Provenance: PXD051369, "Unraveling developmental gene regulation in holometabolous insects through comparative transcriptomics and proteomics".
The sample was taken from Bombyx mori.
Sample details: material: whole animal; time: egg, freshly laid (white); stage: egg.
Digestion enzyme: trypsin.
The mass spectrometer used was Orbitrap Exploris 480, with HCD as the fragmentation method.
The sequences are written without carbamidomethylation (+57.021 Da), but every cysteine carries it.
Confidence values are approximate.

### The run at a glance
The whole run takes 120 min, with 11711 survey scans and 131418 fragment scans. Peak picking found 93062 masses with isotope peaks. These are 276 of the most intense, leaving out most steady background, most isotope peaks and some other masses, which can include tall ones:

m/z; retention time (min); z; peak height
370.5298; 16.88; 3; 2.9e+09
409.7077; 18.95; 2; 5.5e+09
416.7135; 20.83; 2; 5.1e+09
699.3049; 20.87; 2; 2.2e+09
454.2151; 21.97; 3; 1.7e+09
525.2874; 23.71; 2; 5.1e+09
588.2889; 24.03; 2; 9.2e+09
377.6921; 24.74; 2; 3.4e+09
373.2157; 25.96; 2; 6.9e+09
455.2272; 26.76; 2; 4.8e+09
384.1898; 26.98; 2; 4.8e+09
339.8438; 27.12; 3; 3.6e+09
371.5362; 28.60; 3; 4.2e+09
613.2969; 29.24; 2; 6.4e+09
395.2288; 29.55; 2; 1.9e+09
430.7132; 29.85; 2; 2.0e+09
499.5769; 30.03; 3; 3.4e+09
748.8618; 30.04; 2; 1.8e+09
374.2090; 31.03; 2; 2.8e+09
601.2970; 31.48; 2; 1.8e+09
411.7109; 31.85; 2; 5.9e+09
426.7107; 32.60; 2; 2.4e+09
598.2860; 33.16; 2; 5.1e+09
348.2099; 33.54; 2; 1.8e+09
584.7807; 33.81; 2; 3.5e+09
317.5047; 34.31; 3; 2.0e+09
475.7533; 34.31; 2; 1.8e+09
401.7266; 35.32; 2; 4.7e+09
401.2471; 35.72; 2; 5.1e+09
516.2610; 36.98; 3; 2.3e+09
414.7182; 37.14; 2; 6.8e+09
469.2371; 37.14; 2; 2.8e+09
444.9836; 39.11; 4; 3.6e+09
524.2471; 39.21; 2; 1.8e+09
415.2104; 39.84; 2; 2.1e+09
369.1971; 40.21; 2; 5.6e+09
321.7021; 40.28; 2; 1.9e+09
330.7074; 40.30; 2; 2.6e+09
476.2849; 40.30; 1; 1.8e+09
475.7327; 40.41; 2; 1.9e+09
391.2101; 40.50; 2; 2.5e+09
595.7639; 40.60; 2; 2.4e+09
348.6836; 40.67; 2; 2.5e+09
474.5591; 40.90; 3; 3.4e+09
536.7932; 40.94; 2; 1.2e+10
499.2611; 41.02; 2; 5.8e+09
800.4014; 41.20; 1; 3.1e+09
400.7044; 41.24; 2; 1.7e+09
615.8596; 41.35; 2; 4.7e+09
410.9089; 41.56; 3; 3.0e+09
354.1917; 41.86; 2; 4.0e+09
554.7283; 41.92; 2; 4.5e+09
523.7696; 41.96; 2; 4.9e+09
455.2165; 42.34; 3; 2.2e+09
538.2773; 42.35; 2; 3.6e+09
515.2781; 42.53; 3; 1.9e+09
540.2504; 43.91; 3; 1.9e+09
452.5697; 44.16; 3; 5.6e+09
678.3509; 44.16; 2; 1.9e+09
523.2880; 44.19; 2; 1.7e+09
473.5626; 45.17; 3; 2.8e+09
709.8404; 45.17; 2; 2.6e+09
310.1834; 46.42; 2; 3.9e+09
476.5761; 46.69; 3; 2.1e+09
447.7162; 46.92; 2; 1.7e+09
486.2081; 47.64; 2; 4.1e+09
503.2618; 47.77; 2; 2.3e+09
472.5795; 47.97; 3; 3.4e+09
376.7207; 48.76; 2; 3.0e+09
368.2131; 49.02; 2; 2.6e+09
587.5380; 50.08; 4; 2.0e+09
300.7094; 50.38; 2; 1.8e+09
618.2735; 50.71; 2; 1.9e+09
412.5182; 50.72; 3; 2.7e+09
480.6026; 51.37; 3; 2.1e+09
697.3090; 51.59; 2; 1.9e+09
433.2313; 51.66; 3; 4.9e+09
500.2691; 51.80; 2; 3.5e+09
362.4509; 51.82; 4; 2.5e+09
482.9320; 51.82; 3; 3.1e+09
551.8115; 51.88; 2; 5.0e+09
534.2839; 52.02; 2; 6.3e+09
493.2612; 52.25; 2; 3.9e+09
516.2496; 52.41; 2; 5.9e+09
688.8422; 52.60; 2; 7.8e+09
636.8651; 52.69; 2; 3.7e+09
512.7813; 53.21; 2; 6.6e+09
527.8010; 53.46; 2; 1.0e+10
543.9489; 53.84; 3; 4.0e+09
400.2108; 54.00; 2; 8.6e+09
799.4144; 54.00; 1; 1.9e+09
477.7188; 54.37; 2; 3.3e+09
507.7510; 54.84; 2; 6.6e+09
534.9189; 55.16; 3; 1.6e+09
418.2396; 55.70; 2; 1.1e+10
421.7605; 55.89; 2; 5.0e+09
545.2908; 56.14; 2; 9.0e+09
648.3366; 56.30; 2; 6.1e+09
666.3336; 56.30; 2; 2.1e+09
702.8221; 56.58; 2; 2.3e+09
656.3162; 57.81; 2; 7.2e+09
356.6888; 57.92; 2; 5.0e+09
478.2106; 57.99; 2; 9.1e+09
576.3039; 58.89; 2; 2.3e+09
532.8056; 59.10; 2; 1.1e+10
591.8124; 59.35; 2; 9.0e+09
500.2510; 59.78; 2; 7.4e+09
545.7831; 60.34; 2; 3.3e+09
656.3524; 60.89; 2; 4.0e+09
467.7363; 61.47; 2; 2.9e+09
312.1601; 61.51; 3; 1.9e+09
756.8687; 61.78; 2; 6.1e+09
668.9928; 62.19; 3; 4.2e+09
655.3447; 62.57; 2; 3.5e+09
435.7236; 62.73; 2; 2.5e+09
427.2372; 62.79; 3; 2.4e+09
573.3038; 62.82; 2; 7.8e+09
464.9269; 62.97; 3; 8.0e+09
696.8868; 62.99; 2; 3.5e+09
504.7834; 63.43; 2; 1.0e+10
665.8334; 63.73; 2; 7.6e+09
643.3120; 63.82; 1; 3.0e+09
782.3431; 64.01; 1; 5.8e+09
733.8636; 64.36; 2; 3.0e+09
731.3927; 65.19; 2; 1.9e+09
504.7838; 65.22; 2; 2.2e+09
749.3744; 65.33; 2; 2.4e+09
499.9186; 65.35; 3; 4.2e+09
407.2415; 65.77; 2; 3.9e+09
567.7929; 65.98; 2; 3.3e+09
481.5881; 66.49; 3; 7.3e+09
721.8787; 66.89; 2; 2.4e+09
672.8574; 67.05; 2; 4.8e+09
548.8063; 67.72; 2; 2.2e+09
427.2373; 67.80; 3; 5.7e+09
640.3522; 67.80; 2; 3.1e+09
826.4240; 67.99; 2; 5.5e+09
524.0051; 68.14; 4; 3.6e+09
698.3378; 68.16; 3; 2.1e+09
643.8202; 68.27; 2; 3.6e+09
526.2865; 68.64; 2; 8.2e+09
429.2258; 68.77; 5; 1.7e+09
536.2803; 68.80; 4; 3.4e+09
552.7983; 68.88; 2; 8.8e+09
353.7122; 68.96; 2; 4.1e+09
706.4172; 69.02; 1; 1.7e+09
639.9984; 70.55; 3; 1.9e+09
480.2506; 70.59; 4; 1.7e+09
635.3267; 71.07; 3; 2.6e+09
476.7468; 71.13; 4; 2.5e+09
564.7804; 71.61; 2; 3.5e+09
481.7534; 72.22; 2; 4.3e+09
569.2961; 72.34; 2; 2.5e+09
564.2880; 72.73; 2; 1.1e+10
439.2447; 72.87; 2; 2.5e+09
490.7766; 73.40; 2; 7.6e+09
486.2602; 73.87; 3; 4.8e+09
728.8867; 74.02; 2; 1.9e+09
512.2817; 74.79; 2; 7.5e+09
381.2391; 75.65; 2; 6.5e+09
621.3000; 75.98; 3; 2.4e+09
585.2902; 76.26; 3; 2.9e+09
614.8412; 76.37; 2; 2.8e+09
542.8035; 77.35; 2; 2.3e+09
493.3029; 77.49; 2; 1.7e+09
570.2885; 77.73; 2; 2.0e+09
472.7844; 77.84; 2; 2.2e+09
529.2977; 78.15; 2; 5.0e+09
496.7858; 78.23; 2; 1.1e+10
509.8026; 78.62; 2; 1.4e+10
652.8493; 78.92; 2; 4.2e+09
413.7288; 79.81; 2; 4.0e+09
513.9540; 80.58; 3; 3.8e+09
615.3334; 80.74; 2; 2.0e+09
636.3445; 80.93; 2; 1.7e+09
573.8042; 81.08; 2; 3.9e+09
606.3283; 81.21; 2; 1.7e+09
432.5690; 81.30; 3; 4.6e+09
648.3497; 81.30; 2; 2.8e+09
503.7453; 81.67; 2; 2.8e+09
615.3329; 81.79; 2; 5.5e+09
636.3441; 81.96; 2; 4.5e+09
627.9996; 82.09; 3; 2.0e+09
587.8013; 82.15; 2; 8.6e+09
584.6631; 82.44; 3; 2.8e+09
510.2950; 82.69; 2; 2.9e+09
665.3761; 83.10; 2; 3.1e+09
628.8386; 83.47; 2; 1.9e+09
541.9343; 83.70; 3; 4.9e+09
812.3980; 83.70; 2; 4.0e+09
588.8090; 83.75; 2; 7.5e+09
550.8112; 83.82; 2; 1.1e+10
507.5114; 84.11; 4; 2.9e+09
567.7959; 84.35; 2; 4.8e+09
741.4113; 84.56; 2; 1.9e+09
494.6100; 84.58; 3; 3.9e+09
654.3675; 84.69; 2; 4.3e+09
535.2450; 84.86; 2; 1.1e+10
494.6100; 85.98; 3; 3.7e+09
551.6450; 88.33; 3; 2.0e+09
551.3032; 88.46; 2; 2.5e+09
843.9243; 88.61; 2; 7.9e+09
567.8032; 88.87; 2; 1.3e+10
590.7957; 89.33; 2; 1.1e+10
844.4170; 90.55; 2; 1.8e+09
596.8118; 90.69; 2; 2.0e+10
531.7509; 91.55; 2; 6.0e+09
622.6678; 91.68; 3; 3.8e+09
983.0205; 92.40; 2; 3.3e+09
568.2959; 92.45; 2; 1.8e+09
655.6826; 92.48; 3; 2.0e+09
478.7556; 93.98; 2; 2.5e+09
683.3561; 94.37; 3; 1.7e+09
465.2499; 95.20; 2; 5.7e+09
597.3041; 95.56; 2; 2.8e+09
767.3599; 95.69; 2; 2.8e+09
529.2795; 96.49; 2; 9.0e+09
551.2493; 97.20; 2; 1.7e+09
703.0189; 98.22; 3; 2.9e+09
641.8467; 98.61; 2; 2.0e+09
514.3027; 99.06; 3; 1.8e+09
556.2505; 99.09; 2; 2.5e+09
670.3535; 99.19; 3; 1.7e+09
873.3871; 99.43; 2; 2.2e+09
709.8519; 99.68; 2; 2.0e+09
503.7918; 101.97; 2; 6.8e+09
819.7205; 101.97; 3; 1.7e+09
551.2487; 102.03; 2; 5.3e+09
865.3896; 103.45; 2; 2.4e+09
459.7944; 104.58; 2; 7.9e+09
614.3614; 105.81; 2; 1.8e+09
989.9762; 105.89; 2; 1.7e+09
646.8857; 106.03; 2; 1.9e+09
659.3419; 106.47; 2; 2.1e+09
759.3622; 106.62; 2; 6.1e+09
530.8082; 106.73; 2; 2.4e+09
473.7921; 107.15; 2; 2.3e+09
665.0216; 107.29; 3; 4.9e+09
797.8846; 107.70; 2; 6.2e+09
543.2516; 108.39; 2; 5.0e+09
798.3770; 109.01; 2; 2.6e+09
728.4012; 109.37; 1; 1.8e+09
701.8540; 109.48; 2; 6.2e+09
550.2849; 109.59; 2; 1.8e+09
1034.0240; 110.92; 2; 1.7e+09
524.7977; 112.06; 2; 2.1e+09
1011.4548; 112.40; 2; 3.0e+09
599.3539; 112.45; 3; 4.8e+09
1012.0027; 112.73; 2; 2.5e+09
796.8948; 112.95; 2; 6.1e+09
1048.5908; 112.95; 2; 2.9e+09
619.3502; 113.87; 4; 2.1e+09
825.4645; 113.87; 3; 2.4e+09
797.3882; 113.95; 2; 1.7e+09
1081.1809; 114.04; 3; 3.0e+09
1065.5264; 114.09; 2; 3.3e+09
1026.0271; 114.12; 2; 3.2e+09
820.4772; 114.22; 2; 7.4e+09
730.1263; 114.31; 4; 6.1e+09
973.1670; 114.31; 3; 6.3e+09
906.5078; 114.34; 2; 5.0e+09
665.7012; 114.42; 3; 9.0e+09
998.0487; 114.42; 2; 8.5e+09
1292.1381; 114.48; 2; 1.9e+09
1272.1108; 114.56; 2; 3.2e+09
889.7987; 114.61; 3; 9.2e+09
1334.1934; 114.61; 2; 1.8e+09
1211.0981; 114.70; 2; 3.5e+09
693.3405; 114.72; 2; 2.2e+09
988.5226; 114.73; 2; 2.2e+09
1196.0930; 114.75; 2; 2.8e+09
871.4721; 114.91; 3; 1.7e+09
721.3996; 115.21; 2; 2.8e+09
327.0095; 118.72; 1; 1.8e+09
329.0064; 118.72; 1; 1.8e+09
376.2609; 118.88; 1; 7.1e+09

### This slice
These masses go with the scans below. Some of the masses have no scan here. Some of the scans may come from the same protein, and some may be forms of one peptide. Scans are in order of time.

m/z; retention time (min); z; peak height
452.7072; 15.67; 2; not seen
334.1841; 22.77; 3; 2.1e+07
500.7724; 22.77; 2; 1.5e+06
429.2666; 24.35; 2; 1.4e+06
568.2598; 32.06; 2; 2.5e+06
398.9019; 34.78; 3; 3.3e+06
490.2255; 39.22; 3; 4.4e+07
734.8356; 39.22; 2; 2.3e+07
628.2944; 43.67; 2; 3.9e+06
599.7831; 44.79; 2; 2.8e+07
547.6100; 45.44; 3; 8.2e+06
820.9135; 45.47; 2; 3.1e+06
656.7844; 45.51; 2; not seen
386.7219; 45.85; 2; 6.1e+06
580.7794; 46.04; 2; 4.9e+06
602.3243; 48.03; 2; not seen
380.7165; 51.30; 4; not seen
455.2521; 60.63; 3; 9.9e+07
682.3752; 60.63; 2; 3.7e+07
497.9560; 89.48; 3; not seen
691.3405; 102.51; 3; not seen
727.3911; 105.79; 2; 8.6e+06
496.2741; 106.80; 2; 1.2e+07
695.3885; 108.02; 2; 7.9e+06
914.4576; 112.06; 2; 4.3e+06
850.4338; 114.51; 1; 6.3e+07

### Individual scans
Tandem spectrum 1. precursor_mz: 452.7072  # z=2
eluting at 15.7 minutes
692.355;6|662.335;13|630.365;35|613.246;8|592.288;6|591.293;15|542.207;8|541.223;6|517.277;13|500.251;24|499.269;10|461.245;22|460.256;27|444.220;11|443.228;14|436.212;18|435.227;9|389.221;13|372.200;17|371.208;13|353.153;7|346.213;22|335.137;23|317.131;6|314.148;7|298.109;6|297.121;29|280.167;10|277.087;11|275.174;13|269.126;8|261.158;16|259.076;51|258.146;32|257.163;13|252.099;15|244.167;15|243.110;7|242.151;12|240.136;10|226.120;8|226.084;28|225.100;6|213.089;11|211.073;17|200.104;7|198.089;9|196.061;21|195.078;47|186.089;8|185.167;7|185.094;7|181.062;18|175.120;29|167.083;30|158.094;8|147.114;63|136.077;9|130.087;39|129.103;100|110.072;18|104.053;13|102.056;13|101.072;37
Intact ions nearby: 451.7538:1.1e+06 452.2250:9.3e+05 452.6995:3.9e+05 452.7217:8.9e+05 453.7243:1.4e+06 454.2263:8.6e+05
Match: unidentified

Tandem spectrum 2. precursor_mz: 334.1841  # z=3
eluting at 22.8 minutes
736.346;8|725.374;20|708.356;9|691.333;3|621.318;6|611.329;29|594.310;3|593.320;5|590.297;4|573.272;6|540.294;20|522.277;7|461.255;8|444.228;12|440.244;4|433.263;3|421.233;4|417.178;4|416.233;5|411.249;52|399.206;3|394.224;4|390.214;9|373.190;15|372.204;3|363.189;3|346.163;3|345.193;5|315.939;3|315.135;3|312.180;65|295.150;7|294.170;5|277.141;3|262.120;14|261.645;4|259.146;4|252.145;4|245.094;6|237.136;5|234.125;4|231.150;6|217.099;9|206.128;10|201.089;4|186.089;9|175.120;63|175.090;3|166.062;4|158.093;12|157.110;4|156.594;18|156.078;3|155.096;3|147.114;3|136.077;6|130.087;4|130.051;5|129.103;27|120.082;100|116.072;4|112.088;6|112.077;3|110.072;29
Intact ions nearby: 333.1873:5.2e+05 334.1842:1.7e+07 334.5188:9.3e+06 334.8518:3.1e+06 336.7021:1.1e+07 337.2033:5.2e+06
Match: KFNAEVHR
Estimated confidence: 99%
Assigned peaks: 110.072 [H immonium], 112.088 [R-NH3 immonium], 120.082 [F immonium], 156.594 [y_2²⁺], 157.110 [y_1-H2O], 158.093 [y_1-NH3], 175.120 [y_1], 186.089 [internal NA], 201.089 [internal AE], 206.128 [y_3²⁺], 234.125 [internal FN-CO], 237.136 [internal VH], 259.146 [b_2-NH3], 261.645 [y_4-H2O²⁺], 262.120 [internal FN], 294.170 [y_2-H2O], 295.150 [y_2-NH3], 312.180 [y_2], 315.135 [internal NAE], 363.189 [y_6²⁺], 372.204 [b_3-H2O], 373.190 [b_3-NH3], 390.214 [b_3], 394.224 [y_3-NH3], 411.249 [y_3], 444.228 [b_4-NH3], 461.255 [b_4], 522.277 [y_4-H2O], 540.294 [y_4], 573.272 [b_5-NH3], 590.297 [b_5], 593.320 [y_5-H2O], 611.329 [y_5], 725.374 [y_6]

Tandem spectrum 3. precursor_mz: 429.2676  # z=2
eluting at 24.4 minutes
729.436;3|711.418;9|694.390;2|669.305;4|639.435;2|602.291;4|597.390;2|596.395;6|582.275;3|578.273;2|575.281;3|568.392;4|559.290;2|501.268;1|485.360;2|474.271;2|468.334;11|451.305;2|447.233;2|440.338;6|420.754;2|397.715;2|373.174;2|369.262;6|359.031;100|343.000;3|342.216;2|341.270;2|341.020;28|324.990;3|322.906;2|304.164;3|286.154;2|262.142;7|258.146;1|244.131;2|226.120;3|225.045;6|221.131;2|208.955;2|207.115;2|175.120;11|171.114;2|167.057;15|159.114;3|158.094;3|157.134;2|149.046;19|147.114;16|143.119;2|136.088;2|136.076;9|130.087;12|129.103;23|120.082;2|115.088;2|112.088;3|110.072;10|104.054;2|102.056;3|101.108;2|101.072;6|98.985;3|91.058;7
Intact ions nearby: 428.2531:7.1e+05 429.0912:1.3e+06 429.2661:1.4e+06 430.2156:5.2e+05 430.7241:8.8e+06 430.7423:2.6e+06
Match: RLVVQDK
Estimated confidence: 95%
Assigned peaks: 101.072 [Q immonium], 101.108 [K immonium], 112.088 [R-NH3 immonium], 129.103 [y_1-H2O], 130.087 [y_1-NH3], 147.114 [y_1], 244.131 [y_2-H2O], 262.142 [y_2], 341.270 [a_3], 342.216 [y_6-H2O²⁺], 369.262 [b_3], 373.174 [y_3-NH3], 420.754 [precursor-NH3²⁺], 440.338 [a_4], 451.305 [b_4-NH3], 468.334 [b_4], 596.395 [b_5], 694.390 [b_6-NH3], 711.418 [b_6]

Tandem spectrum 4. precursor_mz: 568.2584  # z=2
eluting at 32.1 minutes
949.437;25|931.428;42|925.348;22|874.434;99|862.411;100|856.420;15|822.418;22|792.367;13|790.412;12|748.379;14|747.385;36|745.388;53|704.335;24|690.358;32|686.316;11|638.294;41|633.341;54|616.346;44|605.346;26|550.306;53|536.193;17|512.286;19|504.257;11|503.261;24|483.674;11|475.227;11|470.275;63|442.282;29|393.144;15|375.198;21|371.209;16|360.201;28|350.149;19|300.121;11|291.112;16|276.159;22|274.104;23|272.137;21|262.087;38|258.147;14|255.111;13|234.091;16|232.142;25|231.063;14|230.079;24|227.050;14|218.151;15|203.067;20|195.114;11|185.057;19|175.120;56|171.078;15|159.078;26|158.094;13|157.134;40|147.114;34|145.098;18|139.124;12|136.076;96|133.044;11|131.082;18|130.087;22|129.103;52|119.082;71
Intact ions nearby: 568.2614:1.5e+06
Match: TCEELQAER
Estimated confidence: 99%
Assigned peaks: 133.044 [C(cam) immonium], 158.094 [y_1-NH3], 175.120 [y_1], 234.091 [a_2], 262.087 [b_2], 375.198 [y_3], 503.261 [y_4], 616.346 [y_5], 745.388 [y_6], 856.420 [y_7-H2O], 874.434 [y_7]

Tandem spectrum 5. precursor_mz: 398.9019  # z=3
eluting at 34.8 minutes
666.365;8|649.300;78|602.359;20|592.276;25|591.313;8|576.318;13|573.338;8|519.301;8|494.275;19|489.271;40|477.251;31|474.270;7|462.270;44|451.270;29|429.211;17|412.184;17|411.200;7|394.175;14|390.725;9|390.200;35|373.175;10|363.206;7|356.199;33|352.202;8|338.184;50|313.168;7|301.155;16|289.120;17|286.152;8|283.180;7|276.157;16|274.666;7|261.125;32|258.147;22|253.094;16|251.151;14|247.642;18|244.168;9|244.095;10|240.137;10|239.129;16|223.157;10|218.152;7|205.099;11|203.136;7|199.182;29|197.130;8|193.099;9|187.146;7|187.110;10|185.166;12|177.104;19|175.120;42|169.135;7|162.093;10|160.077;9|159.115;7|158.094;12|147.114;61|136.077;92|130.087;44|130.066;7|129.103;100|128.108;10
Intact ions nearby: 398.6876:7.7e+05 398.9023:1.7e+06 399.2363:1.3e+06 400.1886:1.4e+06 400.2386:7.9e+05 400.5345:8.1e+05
Match: KIHDVLVNEK
Estimated confidence: 99%
Assigned peaks: 129.103 [y_1-H2O], 130.087 [y_1-NH3], 147.114 [y_1], 239.129 [b_4-NH3²⁺], 247.642 [b_4²⁺], 258.147 [y_2-H2O], 276.157 [y_2], 373.175 [y_3-NH3], 390.200 [y_3], 451.270 [b_8-H2O²⁺], 489.271 [y_4], 494.275 [b_4], 576.318 [b_5-NH3], 602.359 [y_5]

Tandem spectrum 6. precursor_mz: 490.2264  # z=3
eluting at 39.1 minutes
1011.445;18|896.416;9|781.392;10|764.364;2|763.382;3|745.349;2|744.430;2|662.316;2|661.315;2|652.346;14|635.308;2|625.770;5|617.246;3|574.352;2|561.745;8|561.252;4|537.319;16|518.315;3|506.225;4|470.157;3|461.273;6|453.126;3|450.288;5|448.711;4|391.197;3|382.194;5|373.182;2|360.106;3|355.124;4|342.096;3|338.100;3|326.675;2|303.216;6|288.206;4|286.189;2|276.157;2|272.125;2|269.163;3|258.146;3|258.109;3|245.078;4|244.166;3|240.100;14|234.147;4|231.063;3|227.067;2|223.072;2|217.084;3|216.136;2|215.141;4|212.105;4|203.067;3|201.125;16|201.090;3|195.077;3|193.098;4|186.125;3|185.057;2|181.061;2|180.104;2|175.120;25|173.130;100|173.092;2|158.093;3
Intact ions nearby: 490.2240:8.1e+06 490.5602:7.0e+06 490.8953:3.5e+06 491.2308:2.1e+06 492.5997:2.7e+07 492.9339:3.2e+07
Match: SLEQDDEDSFKR
Estimated confidence: 99%
Assigned peaks: 158.093 [y_1-NH3], 173.130 [a_2], 175.120 [y_1], 185.057 [internal DS-H2O], 201.125 [b_2], 203.067 [internal DS], 217.084 [internal DE-CO], 227.067 [internal DE-H2O], 231.063 [internal DD], 240.100 [internal EQ-H2O], 245.078 [internal DE], 258.109 [internal EQ], 269.163 [y_4²⁺], 286.189 [y_2-NH3], 303.216 [y_2], 326.675 [y_5²⁺], 342.096 [internal DDE-H2O], 360.106 [internal DDE], 382.194 [y_6-H2O²⁺], 391.197 [y_6²⁺], 448.711 [y_7²⁺], 450.288 [y_3], 506.225 [y_8²⁺], 537.319 [y_4], 561.252 [y_9-H2O²⁺], 561.745 [y_9-NH3²⁺], 625.770 [y_10-H2O²⁺], 652.346 [y_5], 763.382 [y_6-H2O], 764.364 [y_6-NH3], 781.392 [y_6], 896.416 [y_7], 1011.445 [y_8]

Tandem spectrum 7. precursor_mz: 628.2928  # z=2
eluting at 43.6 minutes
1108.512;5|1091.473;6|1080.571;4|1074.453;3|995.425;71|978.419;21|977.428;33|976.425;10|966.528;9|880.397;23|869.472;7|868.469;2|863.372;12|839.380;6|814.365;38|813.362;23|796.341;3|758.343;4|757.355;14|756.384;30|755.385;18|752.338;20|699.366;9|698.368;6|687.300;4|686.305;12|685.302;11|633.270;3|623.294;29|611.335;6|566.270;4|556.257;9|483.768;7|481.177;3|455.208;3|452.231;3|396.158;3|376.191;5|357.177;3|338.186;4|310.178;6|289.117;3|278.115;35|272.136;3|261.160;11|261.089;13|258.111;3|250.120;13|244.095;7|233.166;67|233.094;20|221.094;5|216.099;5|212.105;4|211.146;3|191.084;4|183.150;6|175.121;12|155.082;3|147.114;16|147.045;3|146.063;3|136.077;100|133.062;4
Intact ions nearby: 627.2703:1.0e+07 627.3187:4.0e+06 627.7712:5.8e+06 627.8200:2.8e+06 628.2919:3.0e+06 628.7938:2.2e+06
Match: FIDQEGNNYR
Estimated confidence: 99%
Assigned peaks: 136.077 [Y immonium], 175.121 [y_1], 216.099 [internal DQ-CO], 233.166 [a_2], 244.095 [internal DQ], 250.120 [internal NY-CO], 258.111 [internal QE], 261.160 [b_2], 278.115 [internal NY], 338.186 [y_2], 357.177 [internal IDQ], 376.191 [b_3], 452.231 [y_3], 566.270 [y_4], 623.294 [y_5], 752.338 [y_6], 863.372 [y_7-NH3], 880.397 [y_7], 977.428 [y_8-H2O], 995.425 [y_8], 1091.473 [y_9-NH3], 1108.512 [y_9]
Probable co-eluting peptide: SSGGPLGSGGPGPAR (2+, m/z 627.32): 289.117 [b_4], 698.368 [y_8], 755.385 [y_9], 757.355 [b_10], 868.469 [y_10]

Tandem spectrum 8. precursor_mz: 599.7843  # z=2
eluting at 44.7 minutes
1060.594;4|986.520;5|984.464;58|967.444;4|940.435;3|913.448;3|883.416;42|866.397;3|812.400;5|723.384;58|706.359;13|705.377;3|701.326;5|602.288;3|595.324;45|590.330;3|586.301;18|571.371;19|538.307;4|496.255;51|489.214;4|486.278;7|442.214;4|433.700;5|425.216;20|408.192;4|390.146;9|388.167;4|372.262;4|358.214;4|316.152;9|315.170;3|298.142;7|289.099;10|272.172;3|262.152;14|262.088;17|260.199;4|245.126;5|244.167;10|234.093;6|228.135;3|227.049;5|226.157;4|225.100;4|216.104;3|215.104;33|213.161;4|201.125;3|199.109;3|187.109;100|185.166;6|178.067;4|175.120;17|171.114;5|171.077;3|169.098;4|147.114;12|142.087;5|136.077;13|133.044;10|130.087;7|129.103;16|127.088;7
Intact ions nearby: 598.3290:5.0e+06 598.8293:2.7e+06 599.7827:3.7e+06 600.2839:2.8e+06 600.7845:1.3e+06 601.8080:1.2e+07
Match: DVTCQVAYSR
Estimated confidence: 99%
Assigned peaks: 133.044 [C(cam) immonium], 136.077 [Y immonium], 171.114 [internal VA], 175.120 [y_1], 187.109 [a_2], 201.125 [internal VT], 215.104 [b_2], 228.135 [internal QV], 234.093 [internal TC-CO], 245.126 [y_2-NH3], 262.088 [internal TC], 262.152 [y_2], 289.099 [internal CQ], 298.142 [b_3-H2O], 316.152 [b_3], 388.167 [internal CQV], 390.146 [internal TCQ], 408.192 [y_3-NH3], 425.216 [y_3], 433.700 [y_7-NH3²⁺], 442.214 [y_7²⁺], 489.214 [internal VTCQ], 496.255 [y_4], 595.324 [y_5], 705.377 [y_6-H2O], 706.359 [y_6-NH3], 723.384 [y_6], 866.397 [y_7-NH3], 883.416 [y_7], 967.444 [y_8-NH3], 984.464 [y_8]

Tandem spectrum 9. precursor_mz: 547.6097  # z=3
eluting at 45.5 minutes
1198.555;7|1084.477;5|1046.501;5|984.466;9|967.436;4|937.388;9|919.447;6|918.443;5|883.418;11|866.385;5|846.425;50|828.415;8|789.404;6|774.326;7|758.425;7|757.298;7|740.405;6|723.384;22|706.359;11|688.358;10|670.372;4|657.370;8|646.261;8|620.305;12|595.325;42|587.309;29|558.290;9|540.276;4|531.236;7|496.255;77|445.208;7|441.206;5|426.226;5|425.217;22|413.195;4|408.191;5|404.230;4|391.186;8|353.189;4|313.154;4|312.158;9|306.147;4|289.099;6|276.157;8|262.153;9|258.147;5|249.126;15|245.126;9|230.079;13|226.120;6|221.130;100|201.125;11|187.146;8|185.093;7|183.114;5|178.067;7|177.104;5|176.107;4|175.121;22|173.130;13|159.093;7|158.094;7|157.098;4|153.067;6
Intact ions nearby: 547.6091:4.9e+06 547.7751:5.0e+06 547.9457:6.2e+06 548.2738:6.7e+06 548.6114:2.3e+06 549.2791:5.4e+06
Relative to scan 8, the neutral mass is about 442.25 Da heavier. Recurring here: that scan's y_1, y_2, y_3, y_4, y_5, y_6, y_7 and y_8. Moved by the same mass: scan 8's b_2 to 657.370 (b_6 here).
Match: LSNKDVTCQVAYSR
Estimated confidence: 99%
Assigned peaks: 158.094 [y_1-NH3], 173.130 [a_2], 175.121 [y_1], 183.114 [b_2-H2O], 201.125 [b_2], 245.126 [y_2-NH3], 262.153 [y_2], 289.099 [internal CQ], 353.189 [y_6-H2O²⁺], 408.191 [y_3-NH3], 425.217 [y_3], 445.208 [internal SNKD], 496.255 [y_4], 540.276 [b_5-H2O], 558.290 [b_5], 595.325 [y_5], 657.370 [b_6], 706.359 [y_6-NH3], 723.384 [y_6], 740.405 [b_7-H2O], 866.385 [y_7-NH3], 883.418 [y_7], 918.443 [b_8], 967.436 [y_8-NH3], 984.466 [y_8], 1046.501 [b_9], 1198.555 [y_10]
Probable co-eluting peptide: TFGTTPVDEK (2+, m/z 547.77): 249.126 [b_2], 276.157 [y_2], 306.147 [b_3], 391.186 [y_3], 587.309 [y_5], 688.358 [y_6], 789.404 [y_7], 846.425 [y_8]

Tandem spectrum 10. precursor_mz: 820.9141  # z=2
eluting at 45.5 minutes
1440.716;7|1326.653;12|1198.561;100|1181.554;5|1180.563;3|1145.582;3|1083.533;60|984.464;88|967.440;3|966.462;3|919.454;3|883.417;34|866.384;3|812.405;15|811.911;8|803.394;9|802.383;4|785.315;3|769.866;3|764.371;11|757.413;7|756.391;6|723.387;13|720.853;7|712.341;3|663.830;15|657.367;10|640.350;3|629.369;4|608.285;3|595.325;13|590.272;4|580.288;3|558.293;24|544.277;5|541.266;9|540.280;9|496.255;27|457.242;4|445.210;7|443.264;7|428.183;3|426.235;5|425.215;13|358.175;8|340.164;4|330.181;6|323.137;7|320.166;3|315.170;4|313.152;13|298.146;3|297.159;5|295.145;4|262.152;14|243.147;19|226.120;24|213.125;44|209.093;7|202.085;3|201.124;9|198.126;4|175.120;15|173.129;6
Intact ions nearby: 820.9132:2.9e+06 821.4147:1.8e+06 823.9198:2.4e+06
The same neutral mass as scan 9, at another charge and at about the same time. Shared peaks include scan 9's y_2, y_3, y_4, y_5, y_6, y_7, y_8 and y_10.
Match: LSNKDVTCQVAYSR
Estimated confidence: 99%
Assigned peaks: 173.129 [a_2], 175.120 [y_1], 201.124 [b_2], 202.085 [internal SN], 243.147 [internal NK], 262.152 [y_2], 297.159 [b_3-H2O], 298.146 [b_3-NH3], 315.170 [b_3], 330.181 [internal SNK], 358.175 [internal NKD], 425.215 [y_3], 426.235 [b_4-NH3], 443.264 [b_4], 445.210 [internal SNKD], 457.242 [internal NKDV], 496.255 [y_4], 540.280 [b_5-H2O], 541.266 [b_5-NH3], 558.293 [b_5], 595.325 [y_5], 629.369 [a_6], 657.367 [b_6], 663.830 [y_11²⁺], 712.341 [y_12-NH3²⁺], 720.853 [y_12²⁺], 723.387 [y_6], 764.371 [y_13²⁺], 811.911 [precursor-H2O²⁺], 812.405 [precursor-NH3²⁺], 866.384 [y_7-NH3], 883.417 [y_7], 966.462 [y_8-H2O], 967.440 [y_8-NH3], 984.464 [y_8], 1083.533 [y_9], 1145.582 [b_10], 1180.563 [y_10-H2O], 1198.561 [y_10], 1326.653 [y_11], 1440.716 [y_12]

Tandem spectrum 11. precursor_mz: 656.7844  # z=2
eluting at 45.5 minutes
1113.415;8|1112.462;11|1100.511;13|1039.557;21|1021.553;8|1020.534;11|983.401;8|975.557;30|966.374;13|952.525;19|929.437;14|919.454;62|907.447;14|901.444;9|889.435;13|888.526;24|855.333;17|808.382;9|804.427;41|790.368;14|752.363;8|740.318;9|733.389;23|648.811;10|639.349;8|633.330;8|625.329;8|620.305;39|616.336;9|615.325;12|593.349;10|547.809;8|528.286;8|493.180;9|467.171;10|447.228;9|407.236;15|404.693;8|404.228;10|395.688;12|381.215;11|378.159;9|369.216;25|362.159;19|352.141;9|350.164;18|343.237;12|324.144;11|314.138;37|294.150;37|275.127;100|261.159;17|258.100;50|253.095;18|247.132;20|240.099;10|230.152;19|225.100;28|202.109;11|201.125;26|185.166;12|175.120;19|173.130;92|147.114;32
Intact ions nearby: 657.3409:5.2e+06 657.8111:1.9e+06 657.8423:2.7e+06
Relative to scan 6, the neutral mass is about 156.10 Da lighter. The peaks in common include scan 6's b_2. Shifted by that mass: scan 6's y_2 to 147.114 (y_1 here), y_4 to 381.215 (y_3 here), y_7 to 740.318 (y_6 here).
Match: SLEQDDEDSFK
Estimated confidence: 99%
Assigned peaks: 147.114 [y_1], 173.130 [a_2], 201.125 [b_2], 381.215 [y_3], 740.318 [y_6], 966.374 [y_8-NH3], 983.401 [y_8]
Probable co-eluting peptide: HHSPVYSVIM(+15.99)K (2+, m/z 657.34): 275.127 [b_2], 294.150 [y_2], 362.159 [b_3], 407.236 [y_3], 808.382 [b_7], 907.447 [b_8], 952.525 [y_8], 1020.534 [b_9], 1039.557 [y_9]

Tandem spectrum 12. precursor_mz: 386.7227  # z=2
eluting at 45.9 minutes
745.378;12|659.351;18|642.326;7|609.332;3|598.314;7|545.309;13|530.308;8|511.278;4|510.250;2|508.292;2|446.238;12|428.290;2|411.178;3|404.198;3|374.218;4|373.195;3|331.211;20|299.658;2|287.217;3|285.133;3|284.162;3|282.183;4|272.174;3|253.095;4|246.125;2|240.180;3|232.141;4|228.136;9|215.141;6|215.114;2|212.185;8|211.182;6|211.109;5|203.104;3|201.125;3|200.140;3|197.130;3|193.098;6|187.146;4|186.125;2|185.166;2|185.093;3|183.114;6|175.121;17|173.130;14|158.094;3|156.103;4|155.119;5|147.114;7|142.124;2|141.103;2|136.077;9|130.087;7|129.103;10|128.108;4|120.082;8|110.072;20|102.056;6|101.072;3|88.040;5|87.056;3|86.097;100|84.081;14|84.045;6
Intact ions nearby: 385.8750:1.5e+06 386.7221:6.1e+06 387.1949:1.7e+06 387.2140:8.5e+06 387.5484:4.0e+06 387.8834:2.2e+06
Match: LNVDVGR
Estimated confidence: 98%
Assigned peaks: 86.097 [L/I immonium], 87.056 [N immonium], 88.040 [D immonium], 158.094 [y_1-NH3], 175.121 [y_1], 200.140 [a_2], 211.109 [b_2-NH3], 215.114 [y_2-NH3], 228.136 [b_2], 232.141 [y_2], 331.211 [y_3], 446.238 [y_4], 545.309 [y_5], 642.326 [y_6-NH3], 659.351 [y_6]
Probable co-eluting peptide: ITTVFSHAQR (3+, m/z 387.22): 215.141 [b_2], 374.218 [y_3], 511.278 [y_4], 598.314 [y_5], 745.378 [y_6]

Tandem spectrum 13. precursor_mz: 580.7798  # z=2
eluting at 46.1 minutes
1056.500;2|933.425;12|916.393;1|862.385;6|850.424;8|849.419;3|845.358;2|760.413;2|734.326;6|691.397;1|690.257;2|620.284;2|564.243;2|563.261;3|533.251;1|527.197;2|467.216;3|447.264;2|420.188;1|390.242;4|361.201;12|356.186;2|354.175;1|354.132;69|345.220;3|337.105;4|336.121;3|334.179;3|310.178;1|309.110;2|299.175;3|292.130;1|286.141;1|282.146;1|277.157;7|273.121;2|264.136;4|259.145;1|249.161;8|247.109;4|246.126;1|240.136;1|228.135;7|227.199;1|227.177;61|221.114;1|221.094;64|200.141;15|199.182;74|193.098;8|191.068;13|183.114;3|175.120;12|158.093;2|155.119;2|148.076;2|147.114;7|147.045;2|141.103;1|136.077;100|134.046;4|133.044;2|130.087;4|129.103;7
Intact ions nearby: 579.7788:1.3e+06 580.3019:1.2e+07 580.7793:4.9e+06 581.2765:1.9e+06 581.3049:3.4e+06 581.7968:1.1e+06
Match: NLAQNSGDWR
Estimated confidence: 90%
Assigned peaks: 158.093 [y_1-NH3], 175.120 [y_1], 200.141 [a_2], 228.135 [b_2], 282.146 [b_3-NH3], 299.175 [b_3], 361.201 [y_2], 467.216 [y_8²⁺], 533.251 [y_4], 620.284 [y_5], 734.326 [y_6], 845.358 [y_7-NH3], 862.385 [y_7], 916.393 [y_8-NH3], 933.425 [y_8]

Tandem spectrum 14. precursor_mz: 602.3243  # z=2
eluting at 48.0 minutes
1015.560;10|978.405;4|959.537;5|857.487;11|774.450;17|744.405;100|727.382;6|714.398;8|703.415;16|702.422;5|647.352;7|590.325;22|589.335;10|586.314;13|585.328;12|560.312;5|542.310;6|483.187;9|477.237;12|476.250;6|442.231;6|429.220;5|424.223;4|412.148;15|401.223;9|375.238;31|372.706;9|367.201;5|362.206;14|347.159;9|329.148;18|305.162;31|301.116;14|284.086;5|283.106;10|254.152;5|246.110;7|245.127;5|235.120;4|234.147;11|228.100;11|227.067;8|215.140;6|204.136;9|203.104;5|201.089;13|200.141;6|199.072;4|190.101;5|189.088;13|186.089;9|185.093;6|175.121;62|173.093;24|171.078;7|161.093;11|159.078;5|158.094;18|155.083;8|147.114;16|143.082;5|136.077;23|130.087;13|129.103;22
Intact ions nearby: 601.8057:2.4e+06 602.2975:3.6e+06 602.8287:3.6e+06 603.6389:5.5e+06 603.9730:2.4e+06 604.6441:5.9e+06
Match: TSGTLPSGNTLR
Estimated confidence: 99%
Assigned peaks: 158.094 [y_1-NH3], 161.093 [a_2], 171.078 [b_2-H2O], 175.121 [y_1], 189.088 [b_2], 228.100 [b_3-H2O], 246.110 [b_3], 329.148 [b_4-H2O], 347.159 [b_4], 372.706 [y_7²⁺], 442.231 [b_5-H2O], 542.310 [y_5-H2O], 647.352 [y_6], 727.382 [y_7-NH3], 744.405 [y_7], 857.487 [y_8], 1015.560 [y_10]

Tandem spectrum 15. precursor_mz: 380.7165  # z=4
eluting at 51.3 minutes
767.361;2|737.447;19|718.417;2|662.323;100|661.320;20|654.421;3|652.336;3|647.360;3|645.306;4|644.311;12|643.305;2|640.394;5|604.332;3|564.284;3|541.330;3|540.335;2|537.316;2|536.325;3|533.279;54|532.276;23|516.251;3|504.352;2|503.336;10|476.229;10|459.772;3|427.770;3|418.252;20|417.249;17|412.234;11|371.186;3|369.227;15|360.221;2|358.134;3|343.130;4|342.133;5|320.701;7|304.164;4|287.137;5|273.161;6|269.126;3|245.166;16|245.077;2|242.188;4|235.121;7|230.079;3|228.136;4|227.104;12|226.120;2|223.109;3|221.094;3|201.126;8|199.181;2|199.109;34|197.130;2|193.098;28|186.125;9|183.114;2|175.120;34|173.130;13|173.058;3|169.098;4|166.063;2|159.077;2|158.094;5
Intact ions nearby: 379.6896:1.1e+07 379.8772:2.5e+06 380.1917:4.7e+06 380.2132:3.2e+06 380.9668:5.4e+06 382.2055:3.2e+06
Match: GAVDGGLNVPHSIKR
Estimated confidence: 90%
Assigned peaks: 158.094 [y_1-NH3], 175.120 [y_1], 228.136 [b_3], 320.701 [y_5²⁺], 360.221 [y_6-H2O²⁺], 369.227 [y_6²⁺], 503.336 [y_4], 640.394 [y_5], 737.447 [y_6]

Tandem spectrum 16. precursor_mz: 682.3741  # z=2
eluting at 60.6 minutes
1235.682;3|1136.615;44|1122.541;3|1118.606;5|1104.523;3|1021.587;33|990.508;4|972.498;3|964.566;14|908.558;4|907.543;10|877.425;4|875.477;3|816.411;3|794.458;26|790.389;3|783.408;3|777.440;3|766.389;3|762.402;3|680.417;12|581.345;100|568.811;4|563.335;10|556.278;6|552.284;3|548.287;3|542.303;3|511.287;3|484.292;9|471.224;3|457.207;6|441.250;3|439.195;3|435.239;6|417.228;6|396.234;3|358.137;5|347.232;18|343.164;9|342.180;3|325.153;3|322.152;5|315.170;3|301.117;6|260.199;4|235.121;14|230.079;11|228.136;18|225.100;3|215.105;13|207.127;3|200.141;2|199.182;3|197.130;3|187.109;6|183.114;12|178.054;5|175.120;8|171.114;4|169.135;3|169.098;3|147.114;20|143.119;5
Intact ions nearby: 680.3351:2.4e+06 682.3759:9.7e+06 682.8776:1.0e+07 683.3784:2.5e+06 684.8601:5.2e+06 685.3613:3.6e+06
Against scan 15, this peptide measures about 156.10 Da lighter. Recurring here: scan 15's b_3. Shifted by that mass: scan 15's y_4 to 347.232 (y_3 here), y_5 to 484.292 (y_4 here), y_6 to 581.345 (y_5 here).
Match: GAVDGGLNVPHSIK
Estimated confidence: 99%
Assigned peaks: 143.119 [internal AV-CO], 147.114 [y_1], 169.135 [internal VP-CO], 171.114 [internal AV], 187.109 [internal VD-CO], 197.130 [internal VP], 200.141 [a_3], 207.127 [internal PH-CO], 215.105 [internal VD], 225.100 [internal HS], 228.136 [b_3], 230.079 [internal DGG], 235.121 [internal PH], 260.199 [y_2], 315.170 [a_4], 322.152 [internal PHS], 325.153 [b_4-H2O], 342.180 [internal GGLN], 343.164 [b_4], 347.232 [y_3], 435.239 [internal PHSI], 439.195 [b_6-H2O], 457.207 [b_6], 484.292 [y_4], 552.284 [b_7-H2O], 563.335 [y_5-H2O], 568.811 [y_11²⁺], 581.345 [y_5], 680.417 [y_6], 783.408 [b_9], 794.458 [y_7], 907.543 [y_8], 964.566 [y_9], 1021.587 [y_10], 1118.606 [y_11-H2O], 1136.615 [y_11], 1235.682 [y_12]

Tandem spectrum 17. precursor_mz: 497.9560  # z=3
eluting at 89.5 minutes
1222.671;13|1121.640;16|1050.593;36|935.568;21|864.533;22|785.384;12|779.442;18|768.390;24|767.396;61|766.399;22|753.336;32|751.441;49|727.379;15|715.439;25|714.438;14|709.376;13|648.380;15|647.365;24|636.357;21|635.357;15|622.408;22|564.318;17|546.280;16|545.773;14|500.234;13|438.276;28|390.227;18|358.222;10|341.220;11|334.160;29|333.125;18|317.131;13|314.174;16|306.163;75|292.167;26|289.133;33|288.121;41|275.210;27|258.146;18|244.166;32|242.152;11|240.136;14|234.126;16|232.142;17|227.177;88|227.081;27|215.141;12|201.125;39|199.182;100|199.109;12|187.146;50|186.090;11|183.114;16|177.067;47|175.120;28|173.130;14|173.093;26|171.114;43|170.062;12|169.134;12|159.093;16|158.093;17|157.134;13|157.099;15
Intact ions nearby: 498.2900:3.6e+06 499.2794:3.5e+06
Match: LGVTADAIEAIYKK
Estimated confidence: 99%
Assigned peaks: 171.114 [b_2], 275.210 [y_2], 438.276 [y_3], 622.408 [y_5], 751.441 [y_6], 864.533 [y_7], 935.568 [y_8], 1050.593 [y_9], 1121.640 [y_10], 1222.671 [y_11]

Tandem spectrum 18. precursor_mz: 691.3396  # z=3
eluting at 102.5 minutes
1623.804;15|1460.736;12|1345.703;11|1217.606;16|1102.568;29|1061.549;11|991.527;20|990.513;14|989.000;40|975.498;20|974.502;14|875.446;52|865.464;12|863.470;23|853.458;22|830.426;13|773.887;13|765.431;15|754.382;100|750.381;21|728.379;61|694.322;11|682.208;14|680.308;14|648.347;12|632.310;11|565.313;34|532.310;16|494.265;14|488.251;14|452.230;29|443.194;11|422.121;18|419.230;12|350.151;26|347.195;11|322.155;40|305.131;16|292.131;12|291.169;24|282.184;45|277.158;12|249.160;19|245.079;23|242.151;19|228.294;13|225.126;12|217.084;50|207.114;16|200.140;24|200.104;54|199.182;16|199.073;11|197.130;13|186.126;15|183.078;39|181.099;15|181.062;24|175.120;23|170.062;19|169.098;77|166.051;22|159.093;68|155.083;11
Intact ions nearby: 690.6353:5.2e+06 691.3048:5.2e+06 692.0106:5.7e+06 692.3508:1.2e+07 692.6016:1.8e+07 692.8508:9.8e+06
Match: DEPALIDAADAHVPYFAEK
Estimated confidence: 99%
Assigned peaks: 217.084 [a_2], 245.079 [b_2], 347.195 [y_3], 494.265 [y_4], 754.382 [y_6], 773.887 [y_14²⁺], 830.426 [y_15²⁺], 853.458 [y_7], 990.513 [y_8], 1061.549 [y_9]

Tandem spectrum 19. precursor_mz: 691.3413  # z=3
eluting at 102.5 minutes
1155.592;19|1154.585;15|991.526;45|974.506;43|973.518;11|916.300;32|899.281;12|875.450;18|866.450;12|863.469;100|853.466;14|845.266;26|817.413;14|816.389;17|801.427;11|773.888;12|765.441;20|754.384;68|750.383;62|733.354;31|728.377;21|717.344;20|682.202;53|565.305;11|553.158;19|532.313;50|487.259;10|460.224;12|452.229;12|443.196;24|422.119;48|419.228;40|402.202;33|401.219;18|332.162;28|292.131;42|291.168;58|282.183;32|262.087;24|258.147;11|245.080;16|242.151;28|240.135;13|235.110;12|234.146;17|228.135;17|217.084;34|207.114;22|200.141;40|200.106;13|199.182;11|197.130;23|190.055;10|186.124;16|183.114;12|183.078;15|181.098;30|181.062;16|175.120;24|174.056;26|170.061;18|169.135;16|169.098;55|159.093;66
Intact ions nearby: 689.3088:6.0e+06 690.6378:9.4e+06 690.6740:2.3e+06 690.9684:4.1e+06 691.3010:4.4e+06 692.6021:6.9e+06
Same precursor as scan 18 and at about the same time. Recurring here: that scan's b_2, y_6 and y_14²⁺.
Match: DEPALIDAADAHVPYFAEK
Estimated confidence: 60%
Assigned peaks: 217.084 [a_2], 245.080 [b_2], 258.147 [y_2-H2O], 717.344 [y_13²⁺], 754.384 [y_6], 773.888 [y_14²⁺]

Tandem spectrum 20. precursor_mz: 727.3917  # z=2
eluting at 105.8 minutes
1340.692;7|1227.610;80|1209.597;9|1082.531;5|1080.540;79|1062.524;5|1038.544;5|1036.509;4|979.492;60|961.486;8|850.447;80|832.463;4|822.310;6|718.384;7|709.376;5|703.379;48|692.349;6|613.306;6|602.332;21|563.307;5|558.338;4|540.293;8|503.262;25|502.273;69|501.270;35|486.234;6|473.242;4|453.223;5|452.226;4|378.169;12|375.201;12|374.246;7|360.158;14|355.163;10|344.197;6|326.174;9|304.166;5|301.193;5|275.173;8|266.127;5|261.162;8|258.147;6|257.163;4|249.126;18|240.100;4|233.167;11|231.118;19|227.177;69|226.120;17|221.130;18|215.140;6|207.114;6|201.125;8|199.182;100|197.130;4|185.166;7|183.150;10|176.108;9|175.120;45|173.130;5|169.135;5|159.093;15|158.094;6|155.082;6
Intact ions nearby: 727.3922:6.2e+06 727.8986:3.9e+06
Match: LLFTEFTVQAER
Estimated confidence: 99%
Assigned peaks: 158.094 [y_1-NH3], 173.130 [internal TV-CO], 175.120 [y_1], 199.182 [a_2], 201.125 [internal TV], 221.130 [internal FT-CO], 227.177 [b_2], 233.167 [internal LF-CO], 249.126 [internal FT], 261.162 [internal LF], 304.166 [y_2], 360.158 [internal FTE-H2O], 374.246 [b_3], 375.201 [y_3], 378.169 [internal FTE], 486.234 [y_4-NH3], 503.262 [y_4], 602.332 [y_5], 703.379 [y_6], 718.384 [precursor-H2O²⁺], 850.447 [y_7], 961.486 [y_8-H2O], 979.492 [y_8], 1062.524 [y_9-H2O], 1080.540 [y_9], 1209.597 [y_10-H2O], 1227.610 [y_10], 1340.692 [y_11]

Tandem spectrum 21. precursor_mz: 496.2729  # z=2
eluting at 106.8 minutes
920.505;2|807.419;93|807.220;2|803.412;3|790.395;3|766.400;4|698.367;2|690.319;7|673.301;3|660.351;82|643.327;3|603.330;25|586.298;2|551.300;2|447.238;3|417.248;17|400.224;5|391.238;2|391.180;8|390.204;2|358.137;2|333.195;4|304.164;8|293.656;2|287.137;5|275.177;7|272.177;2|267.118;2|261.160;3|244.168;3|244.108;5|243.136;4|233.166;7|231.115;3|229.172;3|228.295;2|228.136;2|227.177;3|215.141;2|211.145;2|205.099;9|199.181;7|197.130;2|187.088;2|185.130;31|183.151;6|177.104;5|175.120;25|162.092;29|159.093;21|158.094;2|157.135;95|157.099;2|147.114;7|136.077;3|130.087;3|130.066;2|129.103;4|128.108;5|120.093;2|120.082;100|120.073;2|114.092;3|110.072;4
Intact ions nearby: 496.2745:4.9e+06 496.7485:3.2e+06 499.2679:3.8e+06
Match: ALFGWLER
Estimated confidence: 99%
Assigned peaks: 120.082 [F immonium], 157.135 [a_2], 158.094 [y_1-NH3], 159.093 [W immonium], 175.120 [y_1], 177.104 [internal FG-CO], 185.130 [b_2], 205.099 [internal FG], 215.141 [internal LE-CO], 233.166 [internal LF-CO], 243.136 [internal LE], 244.108 [internal GW], 261.160 [internal LF], 287.137 [y_2-NH3], 293.656 [y_4-NH3²⁺], 304.164 [y_2], 391.180 [internal FGW], 400.224 [y_3-NH3], 417.248 [y_3], 586.298 [y_4-NH3], 603.330 [y_4], 643.327 [y_5-NH3], 660.351 [y_5], 790.395 [y_6-NH3], 807.419 [y_6], 920.505 [y_7]

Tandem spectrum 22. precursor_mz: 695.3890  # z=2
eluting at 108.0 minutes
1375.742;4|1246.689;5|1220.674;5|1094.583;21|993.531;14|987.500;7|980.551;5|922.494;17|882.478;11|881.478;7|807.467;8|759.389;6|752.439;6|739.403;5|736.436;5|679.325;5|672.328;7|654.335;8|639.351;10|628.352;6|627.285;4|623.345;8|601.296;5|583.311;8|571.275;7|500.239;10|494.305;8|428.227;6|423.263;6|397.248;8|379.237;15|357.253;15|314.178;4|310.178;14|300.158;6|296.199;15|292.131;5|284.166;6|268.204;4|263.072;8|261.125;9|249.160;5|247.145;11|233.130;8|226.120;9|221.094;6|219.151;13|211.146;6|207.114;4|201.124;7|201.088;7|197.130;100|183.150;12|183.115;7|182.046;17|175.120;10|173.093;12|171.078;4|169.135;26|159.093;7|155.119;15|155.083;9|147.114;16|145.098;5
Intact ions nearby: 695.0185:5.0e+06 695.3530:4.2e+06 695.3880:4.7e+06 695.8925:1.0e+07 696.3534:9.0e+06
Match: (+26.02)-LGVTADAIEAIYK
Estimated confidence: 85%
Assigned peaks: 145.098 [internal TA-CO], 147.114 [y_1], 155.083 [internal TA-H2O], 169.135 [a_2], 173.093 [internal TA], 183.115 [internal VT-H2O], 197.130 [b_2], 201.088 [internal EA], 201.124 [internal VT], 268.204 [a_3], 296.199 [b_3], 300.158 [internal DAI], 310.178 [y_2], 379.237 [b_4-H2O], 397.248 [b_4], 423.263 [y_3], 494.305 [y_4], 583.311 [b_6], 623.345 [y_5], 736.436 [y_6], 807.467 [y_7], 922.494 [y_8], 993.531 [y_9], 1094.583 [y_10]

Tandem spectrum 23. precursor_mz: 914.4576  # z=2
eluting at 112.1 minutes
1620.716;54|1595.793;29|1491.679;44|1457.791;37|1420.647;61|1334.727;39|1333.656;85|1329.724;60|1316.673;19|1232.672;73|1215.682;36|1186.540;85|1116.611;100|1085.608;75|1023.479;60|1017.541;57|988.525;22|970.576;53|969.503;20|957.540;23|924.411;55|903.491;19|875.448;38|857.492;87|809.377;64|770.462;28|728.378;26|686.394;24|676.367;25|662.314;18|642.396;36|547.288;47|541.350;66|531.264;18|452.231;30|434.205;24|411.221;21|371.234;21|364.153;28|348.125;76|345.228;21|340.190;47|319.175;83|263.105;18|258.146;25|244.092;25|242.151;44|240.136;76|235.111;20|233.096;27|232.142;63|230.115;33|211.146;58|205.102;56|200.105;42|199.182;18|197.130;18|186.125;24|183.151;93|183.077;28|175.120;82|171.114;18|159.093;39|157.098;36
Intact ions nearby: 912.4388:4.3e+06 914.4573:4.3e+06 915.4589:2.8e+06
Match: TMDFTFDLSQTPVIGR
Estimated confidence: 99%
Assigned peaks: 175.120 [y_1], 205.102 [a_2], 232.142 [y_2], 233.096 [b_2], 345.228 [y_3], 348.125 [b_3], 364.153 [internal DFT], 541.350 [y_5], 642.396 [y_6], 770.462 [y_7], 857.492 [y_8], 970.576 [y_9], 1085.608 [y_10], 1232.672 [y_11]

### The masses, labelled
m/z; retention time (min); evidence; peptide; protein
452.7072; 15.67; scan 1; not assigned; -
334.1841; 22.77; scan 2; KFNAEVHR; RpL5
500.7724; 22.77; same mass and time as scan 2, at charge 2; KFNAEVHR; RpL5
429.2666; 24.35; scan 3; RLVVQDK; RpL5
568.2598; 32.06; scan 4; TCEELQAER; Protein furry (A0A8R2QVL9)
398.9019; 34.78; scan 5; KIHDVLVNEK; BRISC and BRCA1-A complex member 2 (A0A8R2ATF2)
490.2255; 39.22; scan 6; SLEQDDEDSFKR; RpL5
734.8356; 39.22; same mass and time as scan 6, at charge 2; SLEQDDEDSFKR; RpL5
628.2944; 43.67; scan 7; FIDQEGNNYR; Protein furry (A0A8R2QVL9)
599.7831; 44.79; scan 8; DVTCQVAYSR; RpL5
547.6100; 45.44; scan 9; LSNKDVTCQVAYSR; RpL5
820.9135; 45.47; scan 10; LSNKDVTCQVAYSR; RpL5
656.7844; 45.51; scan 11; SLEQDDEDSFK; RpL5
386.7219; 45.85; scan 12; LNVDVGR; BRISC and BRCA1-A complex member 2 (A0A8R2ATF2)
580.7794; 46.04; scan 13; NLAQNSGDWR; Protein furry (A0A8R2QVL9)
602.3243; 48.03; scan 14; TSGTLPSGNTLR; Protein furry (A0A8R2QVL9)
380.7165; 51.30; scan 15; GAVDGGLNVPHSIKR; RpL5
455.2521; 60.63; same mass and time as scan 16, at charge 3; GAVDGGLNVPHSIK; RpL5
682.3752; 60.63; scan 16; GAVDGGLNVPHSIK; RpL5
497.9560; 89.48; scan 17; LGVTADAIEAIYKK; RpL5
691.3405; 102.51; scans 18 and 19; DEPALIDAADAHVPYFAEK; Protein furry (A0A8R2QVL9)
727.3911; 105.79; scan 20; LLFTEFTVQAER; Protein furry (A0A8R2QVL9)
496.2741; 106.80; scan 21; ALFGWLER; Protein furry (A0A8R2QVL9)
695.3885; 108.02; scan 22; (+26.02)-LGVTADAIEAIYK; RpL5
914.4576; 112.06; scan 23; TMDFTFDLSQTPVIGR; Protein furry (A0A8R2QVL9)
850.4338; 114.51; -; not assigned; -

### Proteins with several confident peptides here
- Scans 2, 3, 6, 8, 9, 10, 11, 15, 16, 17 and 22: 10 peptides of Large ribosomal subunit protein uL18 (RpL5, O76190). These scans cover residues 35-41, 55-68, 165-179, 189-196, 210-221 and 229-242 of its 299 residues.
- Scans 4, 7, 13, 14, 18, 20, 21 and 23: 8 peptides of Protein furry (A0A8R2QVL9). These scans cover residues 73-82, 125-136, 183-190, 231-239, 594-605, 830-848, 2427-2436 and 2480-2495 of its 3046 residues. Scan 19 may belong here too.
- Scans 5 and 12: 2 peptides of BRISC and BRCA1-A complex member 2 (A0A8R2ATF2). These scans cover residues 174-180 and 250-259 of its 366 residues.